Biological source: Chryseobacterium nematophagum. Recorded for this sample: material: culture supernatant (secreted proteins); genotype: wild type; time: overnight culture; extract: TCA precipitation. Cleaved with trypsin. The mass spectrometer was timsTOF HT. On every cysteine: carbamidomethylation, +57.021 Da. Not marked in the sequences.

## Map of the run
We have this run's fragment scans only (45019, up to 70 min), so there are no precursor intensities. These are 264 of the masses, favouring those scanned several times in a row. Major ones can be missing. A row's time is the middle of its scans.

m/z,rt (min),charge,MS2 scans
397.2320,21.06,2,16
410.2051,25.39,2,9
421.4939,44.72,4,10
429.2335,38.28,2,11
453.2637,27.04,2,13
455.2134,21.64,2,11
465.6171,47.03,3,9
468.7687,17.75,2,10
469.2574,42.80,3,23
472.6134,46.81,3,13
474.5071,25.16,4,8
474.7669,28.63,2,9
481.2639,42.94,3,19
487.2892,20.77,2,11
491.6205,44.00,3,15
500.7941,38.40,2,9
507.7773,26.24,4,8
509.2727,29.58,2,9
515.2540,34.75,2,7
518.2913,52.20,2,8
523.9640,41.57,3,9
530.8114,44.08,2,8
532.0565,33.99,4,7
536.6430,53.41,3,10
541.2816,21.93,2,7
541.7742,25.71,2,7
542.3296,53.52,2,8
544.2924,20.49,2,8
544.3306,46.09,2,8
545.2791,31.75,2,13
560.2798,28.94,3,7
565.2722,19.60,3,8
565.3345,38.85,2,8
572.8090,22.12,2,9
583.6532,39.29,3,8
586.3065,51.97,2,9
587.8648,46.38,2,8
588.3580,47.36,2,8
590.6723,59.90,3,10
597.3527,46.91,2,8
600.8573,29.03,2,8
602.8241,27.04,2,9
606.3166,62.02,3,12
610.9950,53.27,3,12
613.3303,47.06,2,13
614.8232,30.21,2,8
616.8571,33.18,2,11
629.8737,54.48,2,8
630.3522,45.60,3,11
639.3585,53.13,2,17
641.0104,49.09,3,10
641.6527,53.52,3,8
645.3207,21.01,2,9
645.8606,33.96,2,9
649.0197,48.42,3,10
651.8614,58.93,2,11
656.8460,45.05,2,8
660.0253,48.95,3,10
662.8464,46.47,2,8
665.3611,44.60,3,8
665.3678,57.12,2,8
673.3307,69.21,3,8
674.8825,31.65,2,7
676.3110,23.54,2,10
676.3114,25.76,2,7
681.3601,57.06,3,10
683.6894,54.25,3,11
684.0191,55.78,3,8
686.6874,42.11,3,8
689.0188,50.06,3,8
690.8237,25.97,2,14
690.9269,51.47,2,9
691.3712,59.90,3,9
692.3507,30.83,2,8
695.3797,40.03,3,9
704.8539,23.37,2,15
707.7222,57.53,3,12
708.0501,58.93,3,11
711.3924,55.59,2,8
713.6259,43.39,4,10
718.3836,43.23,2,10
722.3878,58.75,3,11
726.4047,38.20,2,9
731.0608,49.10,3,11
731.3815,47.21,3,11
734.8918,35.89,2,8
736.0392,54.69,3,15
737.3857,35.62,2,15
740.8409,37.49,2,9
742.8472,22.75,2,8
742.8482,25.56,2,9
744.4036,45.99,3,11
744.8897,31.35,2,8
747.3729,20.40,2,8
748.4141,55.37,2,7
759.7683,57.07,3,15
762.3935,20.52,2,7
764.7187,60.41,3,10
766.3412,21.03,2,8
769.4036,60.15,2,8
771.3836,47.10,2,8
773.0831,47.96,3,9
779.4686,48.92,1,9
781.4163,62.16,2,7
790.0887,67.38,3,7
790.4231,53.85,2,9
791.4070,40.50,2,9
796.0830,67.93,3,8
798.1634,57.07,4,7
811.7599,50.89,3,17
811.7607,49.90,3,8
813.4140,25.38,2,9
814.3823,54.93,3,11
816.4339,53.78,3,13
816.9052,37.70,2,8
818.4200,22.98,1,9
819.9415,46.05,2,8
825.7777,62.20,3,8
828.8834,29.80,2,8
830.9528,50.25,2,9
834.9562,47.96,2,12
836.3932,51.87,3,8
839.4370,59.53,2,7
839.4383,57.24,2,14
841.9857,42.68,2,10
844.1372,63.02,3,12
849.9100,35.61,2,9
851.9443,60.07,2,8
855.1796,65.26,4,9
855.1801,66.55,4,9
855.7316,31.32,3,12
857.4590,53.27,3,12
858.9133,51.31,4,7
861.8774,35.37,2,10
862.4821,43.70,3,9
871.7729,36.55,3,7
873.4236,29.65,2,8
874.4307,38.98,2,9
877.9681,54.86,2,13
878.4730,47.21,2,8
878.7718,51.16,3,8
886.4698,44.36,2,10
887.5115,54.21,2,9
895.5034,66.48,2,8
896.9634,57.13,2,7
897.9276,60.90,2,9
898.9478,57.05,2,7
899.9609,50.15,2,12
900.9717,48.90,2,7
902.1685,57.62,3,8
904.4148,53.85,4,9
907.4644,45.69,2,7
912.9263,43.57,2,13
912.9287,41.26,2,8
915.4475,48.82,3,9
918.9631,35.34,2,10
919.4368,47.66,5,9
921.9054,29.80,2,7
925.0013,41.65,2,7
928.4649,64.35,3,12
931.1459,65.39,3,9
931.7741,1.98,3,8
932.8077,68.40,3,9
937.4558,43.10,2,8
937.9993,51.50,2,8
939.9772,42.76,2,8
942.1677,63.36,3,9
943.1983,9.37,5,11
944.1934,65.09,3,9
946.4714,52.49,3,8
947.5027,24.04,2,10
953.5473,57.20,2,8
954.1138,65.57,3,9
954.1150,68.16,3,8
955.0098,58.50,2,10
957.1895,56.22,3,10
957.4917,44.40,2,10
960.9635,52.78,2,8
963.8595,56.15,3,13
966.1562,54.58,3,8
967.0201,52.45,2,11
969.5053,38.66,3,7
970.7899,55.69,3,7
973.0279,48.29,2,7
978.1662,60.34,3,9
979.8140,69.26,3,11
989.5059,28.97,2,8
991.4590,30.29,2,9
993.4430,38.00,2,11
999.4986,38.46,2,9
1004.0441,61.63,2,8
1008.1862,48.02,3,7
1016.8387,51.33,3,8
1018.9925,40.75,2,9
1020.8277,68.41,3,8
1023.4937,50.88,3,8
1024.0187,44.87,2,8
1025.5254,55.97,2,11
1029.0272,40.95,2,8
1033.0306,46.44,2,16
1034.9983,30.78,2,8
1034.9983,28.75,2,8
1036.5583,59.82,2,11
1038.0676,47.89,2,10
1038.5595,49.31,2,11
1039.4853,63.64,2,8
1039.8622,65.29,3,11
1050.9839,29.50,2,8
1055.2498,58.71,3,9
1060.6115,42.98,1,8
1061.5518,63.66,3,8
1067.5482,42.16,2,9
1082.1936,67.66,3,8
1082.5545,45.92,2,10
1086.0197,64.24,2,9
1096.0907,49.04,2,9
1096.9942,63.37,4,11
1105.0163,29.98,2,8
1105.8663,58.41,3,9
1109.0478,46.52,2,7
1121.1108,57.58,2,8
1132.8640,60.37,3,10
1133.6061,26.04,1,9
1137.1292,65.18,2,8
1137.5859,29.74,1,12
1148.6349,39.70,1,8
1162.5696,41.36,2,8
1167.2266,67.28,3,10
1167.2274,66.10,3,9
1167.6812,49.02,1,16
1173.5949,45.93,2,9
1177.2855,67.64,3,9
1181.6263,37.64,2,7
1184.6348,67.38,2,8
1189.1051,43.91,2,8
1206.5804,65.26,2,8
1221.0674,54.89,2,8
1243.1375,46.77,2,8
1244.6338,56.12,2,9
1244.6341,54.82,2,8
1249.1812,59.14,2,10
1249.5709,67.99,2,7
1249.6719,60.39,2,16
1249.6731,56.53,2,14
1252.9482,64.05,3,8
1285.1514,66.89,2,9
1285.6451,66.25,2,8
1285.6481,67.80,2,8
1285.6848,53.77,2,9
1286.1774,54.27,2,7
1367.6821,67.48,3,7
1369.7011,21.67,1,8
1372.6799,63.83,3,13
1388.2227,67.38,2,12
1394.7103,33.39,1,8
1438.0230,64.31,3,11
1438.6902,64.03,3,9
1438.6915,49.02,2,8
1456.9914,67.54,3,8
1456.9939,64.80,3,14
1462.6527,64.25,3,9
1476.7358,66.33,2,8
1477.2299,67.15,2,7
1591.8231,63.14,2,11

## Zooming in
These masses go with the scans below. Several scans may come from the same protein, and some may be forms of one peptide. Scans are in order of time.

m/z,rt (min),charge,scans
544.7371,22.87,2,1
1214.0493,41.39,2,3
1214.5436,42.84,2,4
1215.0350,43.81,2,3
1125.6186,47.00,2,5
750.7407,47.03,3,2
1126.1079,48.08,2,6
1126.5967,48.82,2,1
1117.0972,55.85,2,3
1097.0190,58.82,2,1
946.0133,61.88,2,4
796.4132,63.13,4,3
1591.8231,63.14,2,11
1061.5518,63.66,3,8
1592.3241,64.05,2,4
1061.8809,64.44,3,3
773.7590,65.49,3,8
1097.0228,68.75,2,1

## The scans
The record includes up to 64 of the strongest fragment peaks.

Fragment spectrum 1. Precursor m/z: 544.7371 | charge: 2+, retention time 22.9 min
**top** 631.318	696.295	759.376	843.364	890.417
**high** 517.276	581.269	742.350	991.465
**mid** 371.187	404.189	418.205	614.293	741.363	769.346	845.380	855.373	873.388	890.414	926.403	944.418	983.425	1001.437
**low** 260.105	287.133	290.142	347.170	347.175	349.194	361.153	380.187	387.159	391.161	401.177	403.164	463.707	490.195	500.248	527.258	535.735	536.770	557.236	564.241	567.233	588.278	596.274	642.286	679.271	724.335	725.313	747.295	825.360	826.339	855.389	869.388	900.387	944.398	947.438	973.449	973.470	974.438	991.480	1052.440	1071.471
Top candidate: SGTFDYNER, probability 0.99
Source protein: T9SS C-terminal target domain-containing protein (D1632_17425, A0A3M7L956)
Explained peaks: y_5 (696.295), y_6 (843.364), y_4 (581.269), y_8-H2O (983.425), y_8 (1001.437), y_3 (418.205), y_7 (944.418), y_7-H2O (926.403), y_5-NH3 (679.271), parent-H2O^2 (535.735), y_7-H2O^2 (463.707), y_2-NH3 (287.133), y_3-NH3 (401.177), y_6-NH3 (826.339), y_6-H2O (825.360), b_5-H2O (490.195), y_4-NH3 (564.241)

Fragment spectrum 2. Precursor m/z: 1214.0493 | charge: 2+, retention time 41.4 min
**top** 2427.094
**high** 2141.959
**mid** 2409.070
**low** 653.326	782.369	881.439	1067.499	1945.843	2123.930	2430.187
Top candidate: DGIPVNCTNFQNGEVEDYTVR, probability 0.90
Source protein: T9SS C-terminal target domain-containing protein (D1632_17425, A0A3M7L956)
Explained peaks: parent (2427.094), y_18 (2141.959), y_6 (782.369), y_18-H2O (2123.930), y_5 (653.326), y_7 (881.439), y_9 (1067.499), y_16 (1945.843)

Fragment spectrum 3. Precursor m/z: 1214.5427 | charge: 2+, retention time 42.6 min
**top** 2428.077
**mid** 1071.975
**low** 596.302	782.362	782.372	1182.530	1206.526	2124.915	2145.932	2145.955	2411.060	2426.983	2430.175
Top candidate: DGIPVNCTNFQN(+0.98)GEVEDYTVR, probability 0.55
Source protein: T9SS C-terminal target domain-containing protein (D1632_17425, A0A3M7L956), if the peptide is right
Explained peaks: parent (2428.077), y_18^2 (1071.975), y_18-H2O (2124.915), y_6 (782.372), y_10 (1182.530), b_6 (596.302)

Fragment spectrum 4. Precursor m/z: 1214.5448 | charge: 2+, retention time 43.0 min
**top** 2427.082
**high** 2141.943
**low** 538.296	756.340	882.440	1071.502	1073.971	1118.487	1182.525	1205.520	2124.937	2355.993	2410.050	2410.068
Top candidate: DGIPVNCTNFQN(+0.98)GEVEDYTVR, probability 0.45; else DGIPVNCTNFQNGEVEDYTVR with an M+1 precursor, probability 0.10
A deamidated peptide is hard to tell from a heavier isotope of the unmodified one.
Source protein: T9SS C-terminal target domain-containing protein (D1632_17425, A0A3M7L956), if the peptide is right
Explained peaks (first sequence): parent-H2O^2 (1205.520), b_7 (756.340), y_18-H2O (2124.937), y_4 (538.296), y_10 (1182.525), b_10 (1118.487)

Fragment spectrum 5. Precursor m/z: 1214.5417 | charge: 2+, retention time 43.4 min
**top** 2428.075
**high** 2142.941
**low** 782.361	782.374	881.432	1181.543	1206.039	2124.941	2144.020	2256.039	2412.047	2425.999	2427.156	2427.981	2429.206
Top candidate: DGIPVNCTNFQ(+0.98)NGEVEDYTVR, probability 0.35; else DGIPVN(+0.98)CTNFQNGEVEDYTVR, probability 0.25; else DGIPVNCTN(+0.98)FQNGEVEDYTVR, probability 0.25
The peaks do not settle the modification site.
Source protein: T9SS C-terminal target domain-containing protein (D1632_17425, A0A3M7L956)
Explained peaks (first sequence): parent (2428.075), y_18 (2142.941), y_7 (881.432), parent-NH3^2 (1206.039), y_19 (2256.039), y_10 (1181.543), y_18-H2O (2124.941), y_6 (782.374)

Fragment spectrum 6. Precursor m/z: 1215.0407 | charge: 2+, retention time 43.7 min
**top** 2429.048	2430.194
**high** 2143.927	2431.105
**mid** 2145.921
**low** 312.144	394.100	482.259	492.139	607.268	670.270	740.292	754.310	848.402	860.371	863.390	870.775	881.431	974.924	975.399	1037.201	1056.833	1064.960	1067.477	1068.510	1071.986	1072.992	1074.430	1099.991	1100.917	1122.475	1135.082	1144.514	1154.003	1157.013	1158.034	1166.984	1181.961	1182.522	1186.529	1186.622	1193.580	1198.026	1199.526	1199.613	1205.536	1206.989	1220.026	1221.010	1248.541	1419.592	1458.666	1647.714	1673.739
Top candidate: DGIPVNCTNFQ(+0.98)N(+0.98)GEVEDYTVR, probability 0.55; else DGIPVNCTN(+0.98)FQN(+0.98)GEVEDYTVR, probability 0.10
The peaks do not settle the modification site.
Source protein: T9SS C-terminal target domain-containing protein (D1632_17425, A0A3M7L956), if the peptide is right
Explained peaks (first sequence): y_18 (2143.927), y_7 (881.431), y_10 (1182.522), b_13 (1419.592), b_5 (482.259), b_15 (1647.714), y_12 (1458.666), y_14 (1673.739)

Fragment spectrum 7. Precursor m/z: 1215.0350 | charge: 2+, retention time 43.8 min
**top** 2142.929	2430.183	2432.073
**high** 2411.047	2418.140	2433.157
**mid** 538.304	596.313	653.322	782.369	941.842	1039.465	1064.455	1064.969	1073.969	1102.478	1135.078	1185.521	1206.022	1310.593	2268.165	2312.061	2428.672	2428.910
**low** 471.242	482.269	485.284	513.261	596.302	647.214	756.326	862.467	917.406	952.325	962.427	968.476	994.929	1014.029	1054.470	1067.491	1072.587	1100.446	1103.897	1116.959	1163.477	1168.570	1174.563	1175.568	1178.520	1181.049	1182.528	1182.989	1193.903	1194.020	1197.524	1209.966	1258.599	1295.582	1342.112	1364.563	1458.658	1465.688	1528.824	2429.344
Top candidate: DGIPVNCTNFQN(+0.98)GEVEDYTVR with an M+1 precursor, probability 0.80
Source protein: T9SS C-terminal target domain-containing protein (D1632_17425, A0A3M7L956), if the peptide is right
Explained peaks: y_18 (2142.929), parent-NH3^2 (1206.022), y_4 (538.304), y_11 (1310.593), y_6 (782.369), y_5 (653.322), y_10 (1182.528), b_5 (482.269), y_9 (1067.491), b_6 (596.302), b_7 (756.326)

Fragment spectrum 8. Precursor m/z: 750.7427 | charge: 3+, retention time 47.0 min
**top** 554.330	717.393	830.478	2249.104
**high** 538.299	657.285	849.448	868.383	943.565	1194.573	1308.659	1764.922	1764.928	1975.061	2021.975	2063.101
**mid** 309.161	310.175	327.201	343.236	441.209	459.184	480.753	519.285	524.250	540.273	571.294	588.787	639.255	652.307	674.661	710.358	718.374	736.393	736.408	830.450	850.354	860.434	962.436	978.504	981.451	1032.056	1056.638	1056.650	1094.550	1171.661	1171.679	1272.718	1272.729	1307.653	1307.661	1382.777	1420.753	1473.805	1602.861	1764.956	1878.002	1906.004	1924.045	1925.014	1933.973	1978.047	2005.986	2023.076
Top candidate: QVVPNPTNQTDILIYPNPVK, probability 0.99
Source protein: T9SS C-terminal target domain-containing protein (D1632_17425, A0A3M7L956)
Explained peaks: y_6 (717.393), y_5 (554.330), y_7 (830.478), y_8 (943.565), b_11 (1194.573), b_5 (538.299), int(PTNQTD) (657.285), b_12 13C (1308.659), y_3 (343.236), y_17-H2O (1906.004), y_17 (1924.045), b_3 (327.201), b_12 (1307.661), int(PNPTNQ) (652.307), int(PNPTN) (524.250), y_10 (1171.679), b_9 (978.504), y_12-H2O (1382.777), int(PTNQ) (441.209), int(NQTD) (459.184), y_18 (2023.076), b_7 (736.393), y_11 (1272.718), b_3-NH3 (310.175), b_13 (1420.753), y_9 (1056.650)

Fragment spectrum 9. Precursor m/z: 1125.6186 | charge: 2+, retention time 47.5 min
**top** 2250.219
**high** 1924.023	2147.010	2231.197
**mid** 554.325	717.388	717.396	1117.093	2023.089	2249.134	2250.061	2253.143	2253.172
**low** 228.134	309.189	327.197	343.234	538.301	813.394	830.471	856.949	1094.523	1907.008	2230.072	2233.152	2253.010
Same neutral mass as scan 8, in a different charge state and at about the same time. Recurring here: scan 8's b_3, b_5, y_3, y_5, y_6, y_7, y_17 and y_18.
Top candidate: QVVPNPTNQTDILIYPNPVK, probability 0.90
Source protein: T9SS C-terminal target domain-containing protein (D1632_17425, A0A3M7L956)
Explained peaks: parent (2250.219), y_17 (1924.023), y_18 (2023.089), y_5 (554.325), y_6 (717.396), parent-NH3^2 (1117.093), y_17-NH3 (1907.008), y_3 (343.234), y_7 (830.471), b_2 (228.134), b_5 (538.301), b_3 (327.197), b_3-H2O (309.189), y_15^2 (856.949)

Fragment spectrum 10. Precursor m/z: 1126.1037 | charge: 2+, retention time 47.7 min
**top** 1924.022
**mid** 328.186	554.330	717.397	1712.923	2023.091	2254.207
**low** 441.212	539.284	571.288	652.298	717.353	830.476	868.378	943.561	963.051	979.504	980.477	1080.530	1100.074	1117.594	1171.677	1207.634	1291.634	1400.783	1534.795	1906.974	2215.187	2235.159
Relative to scan 9, the neutral mass is about 0.97 Da heavier. The peaks in common include that scan's y_5, y_6, y_7, y_17 and y_18. Shifted by that mass: that scan's b_5 to 539.284.
Top candidate: Q(+0.98)VVPNPTNQTDILIYPNPVK, probability 0.95
Source protein: T9SS C-terminal target domain-containing protein (D1632_17425, A0A3M7L956)
Explained peaks: y_17 (1924.022), y_18 (2023.091), y_6 (717.397), y_15 (1712.923), y_5 (554.330), b_3 (328.186), y_8 (943.561), y_17-NH3 (1906.974), b_5 (539.284), parent-NH3^2 (1117.594), y_12 (1400.783), y_7 (830.476), b_14 (1534.795), b_12-NH3 (1291.634), y_10 (1171.677), int(PTNQ) (441.212), b_10 (1080.530)

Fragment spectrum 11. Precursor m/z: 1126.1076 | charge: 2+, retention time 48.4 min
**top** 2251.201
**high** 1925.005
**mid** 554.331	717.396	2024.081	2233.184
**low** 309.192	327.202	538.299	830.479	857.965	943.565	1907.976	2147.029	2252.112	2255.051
Top candidate: QVVPNPTNQ(+0.98)TDILIYPNPVK, probability 0.50; else QVVPNPTN(+0.98)QTDILIYPNPVK, probability 0.35
The peaks do not settle the modification site.
Source protein: T9SS C-terminal target domain-containing protein (D1632_17425, A0A3M7L956)
Explained peaks (first sequence): parent (2251.201), y_17 (1925.005), y_18 (2024.081), y_6 (717.396), y_5 (554.331), b_3 (327.202), y_7 (830.479), b_5 (538.299), y_8 (943.565), y_17-NH3 (1907.976), b_3-H2O (309.192)

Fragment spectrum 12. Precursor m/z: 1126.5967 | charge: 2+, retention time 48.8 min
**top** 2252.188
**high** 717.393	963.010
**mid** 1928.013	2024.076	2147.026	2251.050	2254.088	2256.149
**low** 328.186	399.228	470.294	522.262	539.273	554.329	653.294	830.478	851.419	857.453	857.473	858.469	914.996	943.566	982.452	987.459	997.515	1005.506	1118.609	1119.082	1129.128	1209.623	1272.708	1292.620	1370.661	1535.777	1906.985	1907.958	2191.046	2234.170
Against scan 10, the neutral mass is about 0.99 Da heavier. Recurring here: that scan's b_3, b_5, y_5, y_6, y_7 and y_8. Shifted by that mass: scan 10's b_14 to 1535.777, y_18 to 2024.076.
Top candidate: Q(+0.98)VVPNPTNQ(+0.98)TDILIYPNPVK, probability 0.70; else Q(+0.98)VVPNPTN(+0.98)QTDILIYPNPVK, probability 0.10
The peaks do not settle the modification site.
Source protein: T9SS C-terminal target domain-containing protein (D1632_17425, A0A3M7L956)
Explained peaks (first sequence): parent (2252.188), y_17^2 (963.010), y_6 (717.393), y_18 (2024.076), y_5 (554.329), b_5 (539.273), y_7 (830.478), b_3 (328.186), y_17-H2O (1906.985), y_11 (1272.708), b_14 (1535.777), y_15^2 (857.453), b_12-NH3 (1292.620), y_8 (943.566), y_17-NH3 (1907.958), b_8 (851.419), b_5-NH3 (522.262)

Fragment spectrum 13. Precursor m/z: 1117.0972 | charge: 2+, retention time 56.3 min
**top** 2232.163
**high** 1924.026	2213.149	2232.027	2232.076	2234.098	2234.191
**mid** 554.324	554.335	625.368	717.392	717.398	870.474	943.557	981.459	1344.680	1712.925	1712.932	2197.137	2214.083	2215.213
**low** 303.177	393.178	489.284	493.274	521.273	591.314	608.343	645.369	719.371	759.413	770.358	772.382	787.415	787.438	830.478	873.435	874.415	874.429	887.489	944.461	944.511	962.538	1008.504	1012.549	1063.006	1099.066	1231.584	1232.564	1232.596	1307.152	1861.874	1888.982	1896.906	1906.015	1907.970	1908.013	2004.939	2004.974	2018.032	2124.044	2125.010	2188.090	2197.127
Relative to scan 8, this peptide measures about 17.03 Da lighter. The peaks in common include that scan's y_5, y_6, y_7, y_8 and y_17. Shifted by that mass: scan 8's b_5 to 521.273, b_7 to 719.371.
Top candidate: (-17.03)-QVVPNPTNQTDILIYPNPVK, probability 0.90
Source protein: T9SS C-terminal target domain-containing protein (D1632_17425, A0A3M7L956)
Explained peaks: y_17 (1924.026), y_15 (1712.925), y_6 (717.392), y_5 (554.324), y_8 (943.557), y_17-H2O (1906.015), y_7 (830.478), b_7 (719.371), b_5 (521.273), a_5 (493.274), b_9-NH3 (944.461)
Probably mixed in: QLINGVYVIDIEDNGVSVQR, 2+, precursor 1116.09. Ions: y_2 (303.177), b_6 (625.368), y_6 (645.369), y_7 (759.413), y_11 (1231.584), y_12 (1344.680)

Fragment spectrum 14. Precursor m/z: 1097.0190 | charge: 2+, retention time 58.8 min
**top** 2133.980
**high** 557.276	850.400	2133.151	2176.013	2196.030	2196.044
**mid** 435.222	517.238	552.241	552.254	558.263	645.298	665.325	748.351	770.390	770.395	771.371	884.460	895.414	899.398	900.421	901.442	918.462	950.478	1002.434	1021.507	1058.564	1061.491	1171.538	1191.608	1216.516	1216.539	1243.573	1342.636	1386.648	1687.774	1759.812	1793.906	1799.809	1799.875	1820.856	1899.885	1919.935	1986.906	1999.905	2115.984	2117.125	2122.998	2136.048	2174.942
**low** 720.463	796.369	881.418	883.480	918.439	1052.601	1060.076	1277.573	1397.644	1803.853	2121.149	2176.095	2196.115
Top candidate: SWVGSQNNEGIAVWIDFDR, probability 0.99
Source protein: T9SS C-terminal target domain-containing protein (D1632_17425, A0A3M7L956)
Explained peaks: y_5 (665.325), y_8 (1021.507), b_13 (1342.636), y_17 (1919.935), y_4 (552.241), y_16 (1820.856), b_12 (1243.573), b_5 (517.238), y_7 (950.478), b_6 (645.298), b_9 (1002.434), y_10 (1191.608), y_16-NH3 (1803.853)

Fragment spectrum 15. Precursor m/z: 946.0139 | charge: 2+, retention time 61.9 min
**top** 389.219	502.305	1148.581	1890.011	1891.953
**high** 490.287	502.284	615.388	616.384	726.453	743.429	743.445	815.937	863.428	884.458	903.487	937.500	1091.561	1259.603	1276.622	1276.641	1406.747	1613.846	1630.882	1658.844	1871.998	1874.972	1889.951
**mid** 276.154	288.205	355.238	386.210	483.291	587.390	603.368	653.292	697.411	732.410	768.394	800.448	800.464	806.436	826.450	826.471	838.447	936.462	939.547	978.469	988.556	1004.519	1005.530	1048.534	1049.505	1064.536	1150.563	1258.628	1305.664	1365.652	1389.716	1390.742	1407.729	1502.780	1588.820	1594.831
Top candidate: FIQLIQGSTGNEITIEK, probability 0.99
Source protein: T9SS C-terminal target domain-containing protein (D1632_17425, A0A3M7L956)
Explained peaks: y_11 (1148.581), b_3 (389.219), b_4 (502.305), b_5 (615.388), y_4 (490.287), y_12 (1276.641), y_10 (1091.561), y_8 (903.487), b_6 (743.445), y_15-NH3 (1613.846), y_15 (1630.882), y_15^2 (815.937), y_12-NH3 (1259.603), parent-NH3^2 (937.500), y_5 (603.368), a_5 (587.390), y_13 (1389.716), int(QLIQ) (483.291), y_6 (732.410), b_7 (800.464), b_14 (1502.780), y_2 (276.154), y_12-H2O (1258.628), b_9 (988.556), y_9 (1004.519)

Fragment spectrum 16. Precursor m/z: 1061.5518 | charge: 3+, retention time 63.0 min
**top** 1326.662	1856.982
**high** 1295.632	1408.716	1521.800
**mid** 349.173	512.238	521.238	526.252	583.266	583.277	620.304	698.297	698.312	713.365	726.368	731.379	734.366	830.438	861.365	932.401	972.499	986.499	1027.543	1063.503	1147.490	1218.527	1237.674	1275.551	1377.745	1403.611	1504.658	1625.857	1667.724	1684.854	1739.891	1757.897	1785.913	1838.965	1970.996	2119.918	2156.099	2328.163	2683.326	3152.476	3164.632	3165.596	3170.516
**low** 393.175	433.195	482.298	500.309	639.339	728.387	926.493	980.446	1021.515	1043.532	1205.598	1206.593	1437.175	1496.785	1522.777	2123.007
Top candidate: ILVSSPNTNTPITGTFNVPADAFVSLTDYK, probability 0.90
Source protein: T9SS C-terminal target domain-containing protein (D1632_17425, A0A3M7L956)
Explained peaks: y_12 (1326.662), b_18 (1856.982), y_13-NH3 (1408.716), y_6 (726.368), b_16-H2O (1625.857), b_18-H2O (1838.965), b_10 (1027.543), b_17 (1757.897), y_20 (2156.099), y_8 (972.499), b_12 (1237.674), b_17-H2O (1739.891), y_4 (526.252), y_13^2 (713.365), y_25 (2683.326), b_14-H2O (1377.745), b_5 (500.309), b_9 (926.493), y_9 (1043.532), b_15 (1496.785), y_19-NH3^2 (1021.515), b_5-H2O (482.298), y_5 (639.339)

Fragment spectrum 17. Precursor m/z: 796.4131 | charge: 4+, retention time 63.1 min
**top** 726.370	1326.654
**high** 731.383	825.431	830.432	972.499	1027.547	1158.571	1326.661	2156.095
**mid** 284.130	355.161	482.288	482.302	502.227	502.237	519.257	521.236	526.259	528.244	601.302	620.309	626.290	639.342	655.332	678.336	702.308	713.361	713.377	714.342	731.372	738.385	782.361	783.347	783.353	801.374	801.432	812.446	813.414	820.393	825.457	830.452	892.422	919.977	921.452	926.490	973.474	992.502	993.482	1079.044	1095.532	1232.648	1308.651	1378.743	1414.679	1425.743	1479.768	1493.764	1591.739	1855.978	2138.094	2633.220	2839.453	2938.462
The same neutral mass as scan 16, at another charge and at about the same time. The peaks in common include scan 16's b_10, y_4, y_5, y_6, y_8, y_12, y_13^2 and y_20.
Top candidate: ILVSSPNTNTPITGTFNVPADAFVSLTDYK, probability 0.90
Source protein: T9SS C-terminal target domain-containing protein (D1632_17425, A0A3M7L956)
Explained peaks: y_6 (726.370), y_7 (825.431), y_12 (1326.661), y_20 (2156.095), b_10 (1027.547), y_10 (1158.571), y_8 (972.499), b_9 (926.490), y_28-H2O (2938.462), int(PNTNT) (528.244), b_15-NH3 (1479.768), y_5 (639.342), y_12-H2O (1308.651), int(PADA) (355.161), int(PADAFV) (601.302), b_14-NH3 (1378.743), b_5-H2O (482.302), y_20-H2O (2138.094), y_18^2 (973.474), y_13 (1425.743), b_8 (812.446), y_13^2 (713.361), int(PADAF) (502.227), y_12-NH3^2 (655.332), y_4 (526.259)

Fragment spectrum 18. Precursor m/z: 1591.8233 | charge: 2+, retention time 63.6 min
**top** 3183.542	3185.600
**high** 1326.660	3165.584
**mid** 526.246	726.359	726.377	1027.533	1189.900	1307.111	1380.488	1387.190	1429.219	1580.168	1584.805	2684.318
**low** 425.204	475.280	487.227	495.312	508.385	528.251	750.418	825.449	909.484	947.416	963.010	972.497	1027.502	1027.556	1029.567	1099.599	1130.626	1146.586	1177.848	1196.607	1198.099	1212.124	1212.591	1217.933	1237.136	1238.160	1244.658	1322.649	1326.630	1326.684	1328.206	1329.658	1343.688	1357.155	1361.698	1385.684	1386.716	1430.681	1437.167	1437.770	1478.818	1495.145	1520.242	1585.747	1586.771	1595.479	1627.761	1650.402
The same neutral mass as scan 16, at another charge. Shared peaks include scan 16's b_10, y_4, y_6, y_8 and y_12.
Top candidate: ILVSSPNTNTPITGTFNVPADAFVSLTDYK, probability 0.90
Source protein: T9SS C-terminal target domain-containing protein (D1632_17425, A0A3M7L956)
Explained peaks: y_12 (1326.660), y_27^2 (1429.219), y_4 (526.246), y_6 (726.359), b_10 (1027.533), y_26^2 (1385.684), b_9-NH3 (909.484), y_8 (972.497), y_7 (825.449), y_3 (425.204), y_11-NH3 (1212.591)

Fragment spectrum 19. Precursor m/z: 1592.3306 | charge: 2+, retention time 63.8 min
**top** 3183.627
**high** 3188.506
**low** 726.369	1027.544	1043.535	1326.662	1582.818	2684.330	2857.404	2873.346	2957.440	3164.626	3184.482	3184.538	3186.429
Top candidate: ILVSSPNTNTPITGTFNVPADAFVSLTDYK with an M+1 precursor, probability 0.35; else ILVSSPNTNTPITGTFN(+0.98)VPADAFVSLTDYK, probability 0.25
Source protein: T9SS C-terminal target domain-containing protein (D1632_17425, A0A3M7L956), if the peptide is right
Explained peaks (first sequence): y_6 (726.369), b_10 (1027.544), y_12 (1326.662), parent-H2O^2 (1582.818), y_9 (1043.535), y_27 (2857.404)

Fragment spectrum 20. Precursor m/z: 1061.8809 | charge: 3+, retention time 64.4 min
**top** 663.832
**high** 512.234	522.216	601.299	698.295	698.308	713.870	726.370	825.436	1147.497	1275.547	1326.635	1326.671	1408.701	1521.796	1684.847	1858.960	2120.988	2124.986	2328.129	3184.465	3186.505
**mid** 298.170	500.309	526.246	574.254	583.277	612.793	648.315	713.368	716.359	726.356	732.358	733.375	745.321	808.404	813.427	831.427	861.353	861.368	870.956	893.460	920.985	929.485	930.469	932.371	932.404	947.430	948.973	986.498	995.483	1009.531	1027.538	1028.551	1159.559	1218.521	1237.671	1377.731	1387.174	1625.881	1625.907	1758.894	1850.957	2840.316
Relative to scan 16, this peptide measures about 0.99 Da heavier. Recurring here: scan 16's b_5, b_10, b_12, y_4, y_6, y_12 and y_13^2. Moved by the same mass: scan 16's b_17 to 1758.894.
Top candidate: ILVSSPNTNTPITGTFN(+0.98)VPADAFVSLTDYK, probability 0.80; else ILVSSPNTNTPITGTFNVPADAFVSLTDYK with an M+1 precursor, probability 0.05
Source protein: T9SS C-terminal target domain-containing protein (D1632_17425, A0A3M7L956)
Explained peaks (first sequence): y_12^2 (663.832), y_12 (1326.671), y_7 (825.436), y_6 (726.370), int(PADAFV) (601.299), y_13-NH3 (1408.701), y_13^2 13C (713.870), b_10 (1027.538), b_10 13C (1028.551), y_4 (526.246), b_14-H2O (1377.731), b_17 (1758.894), y_13^2 (713.368), b_10-H2O (1009.531), b_12 (1237.671), y_7-NH3 (808.404), b_5 (500.309)

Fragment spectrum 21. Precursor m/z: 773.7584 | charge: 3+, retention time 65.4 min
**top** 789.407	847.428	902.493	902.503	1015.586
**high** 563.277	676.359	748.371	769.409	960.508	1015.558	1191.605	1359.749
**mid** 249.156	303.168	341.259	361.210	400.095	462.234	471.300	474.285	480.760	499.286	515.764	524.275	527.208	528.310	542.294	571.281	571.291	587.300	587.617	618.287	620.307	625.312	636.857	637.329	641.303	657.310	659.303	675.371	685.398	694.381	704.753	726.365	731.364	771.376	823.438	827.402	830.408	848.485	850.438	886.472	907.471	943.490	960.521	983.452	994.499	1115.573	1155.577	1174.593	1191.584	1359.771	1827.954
Top candidate: IYNATGQVISSGIILNNSIDVK, probability 0.99
Source protein: T9SS C-terminal target domain-containing protein (D1632_17425, A0A3M7L956)
Explained peaks: y_8 (902.493), y_7 (789.407), y_9 (1015.586), b_8 (847.428), b_7 (748.371), b_5 (563.277), y_13 (1359.749), b_12 (1191.605), y_6 (675.371), y_3 (361.210), b_12-NH3 (1174.593), b_6 (620.307), b_9-NH3 (943.490), b_8-NH3 (830.408), b_18-H2O (1827.954), b_4 (462.234), b_9 (960.521), a_2 (249.156), y_4 (474.285), y_9-H2O^2 (499.286), y_12^2 (636.857)

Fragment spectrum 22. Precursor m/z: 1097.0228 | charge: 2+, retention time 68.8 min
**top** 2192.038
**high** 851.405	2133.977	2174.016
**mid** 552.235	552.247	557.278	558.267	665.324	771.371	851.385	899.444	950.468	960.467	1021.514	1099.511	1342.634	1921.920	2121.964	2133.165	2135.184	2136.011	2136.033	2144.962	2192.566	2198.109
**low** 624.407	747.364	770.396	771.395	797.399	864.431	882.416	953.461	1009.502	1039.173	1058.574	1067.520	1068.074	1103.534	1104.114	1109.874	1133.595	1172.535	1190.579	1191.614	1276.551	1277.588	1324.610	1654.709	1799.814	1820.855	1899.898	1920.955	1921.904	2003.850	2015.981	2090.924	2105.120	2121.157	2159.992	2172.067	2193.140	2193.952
Same precursor as scan 14, but 10 min later. The peaks in common include that scan's b_13, y_4, y_5, y_7, y_8, y_10 and y_16.
Top candidate: SWVGSQNNEGIAVWIDFDR, probability 0.98
Source protein: T9SS C-terminal target domain-containing protein (D1632_17425, A0A3M7L956)
Explained peaks: y_6 (851.405), y_17^2 (960.467), y_8 (1021.514), y_5 (665.324), y_4 (552.247), y_7 (950.468), b_13 (1342.634), y_16 (1820.855), b_11 (1172.535), y_15^2 (882.416), b_13-H2O (1324.610), y_10 (1191.614)

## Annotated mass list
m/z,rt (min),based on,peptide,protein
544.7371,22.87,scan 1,SGTFDYNER,T9SS C-terminal target domain-containing protein (A0A3M7L956)
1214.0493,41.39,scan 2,DGIPVNCTNFQNGEVEDYTVR,T9SS C-terminal target domain-containing protein (A0A3M7L956)
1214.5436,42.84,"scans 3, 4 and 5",DGIPVNCTNFQN(+0.98)GEVEDYTVR (uncertain),"T9SS C-terminal target domain-containing protein (A0A3M7L956), if the peptide is right"
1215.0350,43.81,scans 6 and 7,DGIPVNCTNFQN(+0.98)GEVEDYTVR with an M+1 precursor (uncertain),"T9SS C-terminal target domain-containing protein (A0A3M7L956), if the peptide is right"
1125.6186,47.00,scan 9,QVVPNPTNQTDILIYPNPVK,T9SS C-terminal target domain-containing protein (A0A3M7L956)
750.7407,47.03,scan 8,QVVPNPTNQTDILIYPNPVK,T9SS C-terminal target domain-containing protein (A0A3M7L956)
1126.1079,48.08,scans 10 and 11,Q(+0.98)VVPNPTNQTDILIYPNPVK,T9SS C-terminal target domain-containing protein (A0A3M7L956)
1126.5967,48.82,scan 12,Q(+0.98)VVPNPTNQ(+0.98)TDILIYPNPVK (site uncertain),T9SS C-terminal target domain-containing protein (A0A3M7L956)
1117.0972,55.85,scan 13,(-17.03)-QVVPNPTNQTDILIYPNPVK,T9SS C-terminal target domain-containing protein (A0A3M7L956)
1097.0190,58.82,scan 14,SWVGSQNNEGIAVWIDFDR,T9SS C-terminal target domain-containing protein (A0A3M7L956)
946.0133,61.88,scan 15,FIQLIQGSTGNEITIEK,T9SS C-terminal target domain-containing protein (A0A3M7L956)
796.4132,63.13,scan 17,ILVSSPNTNTPITGTFNVPADAFVSLTDYK,T9SS C-terminal target domain-containing protein (A0A3M7L956)
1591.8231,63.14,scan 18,ILVSSPNTNTPITGTFNVPADAFVSLTDYK,T9SS C-terminal target domain-containing protein (A0A3M7L956)
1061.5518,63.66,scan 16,ILVSSPNTNTPITGTFNVPADAFVSLTDYK,T9SS C-terminal target domain-containing protein (A0A3M7L956)
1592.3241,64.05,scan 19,ILVSSPNTNTPITGTFNVPADAFVSLTDYK with an M+1 precursor (only a guess),"T9SS C-terminal target domain-containing protein (A0A3M7L956), if the peptide is right"
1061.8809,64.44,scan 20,ILVSSPNTNTPITGTFN(+0.98)VPADAFVSLTDYK (modification uncertain),T9SS C-terminal target domain-containing protein (A0A3M7L956)
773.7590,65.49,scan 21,IYNATGQVISSGIILNNSIDVK,T9SS C-terminal target domain-containing protein (A0A3M7L956)
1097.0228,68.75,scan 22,SWVGSQNNEGIAVWIDFDR,T9SS C-terminal target domain-containing protein (A0A3M7L956)

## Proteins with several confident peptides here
- Scans 1, 2, 5, 8, 9, 10, 11, 12, 13, 14, 15, 16, 17, 18, 20, 21 and 22: 7 peptides of T9SS C-terminal target domain-containing protein (D1632_17425, A0A3M7L956). These scans cover residues 1314-1388, 1399-1419, 1423-1442 and 1458-1479 of its 1504 residues. Scans 3, 4, 6, 7 and 19 may belong here too.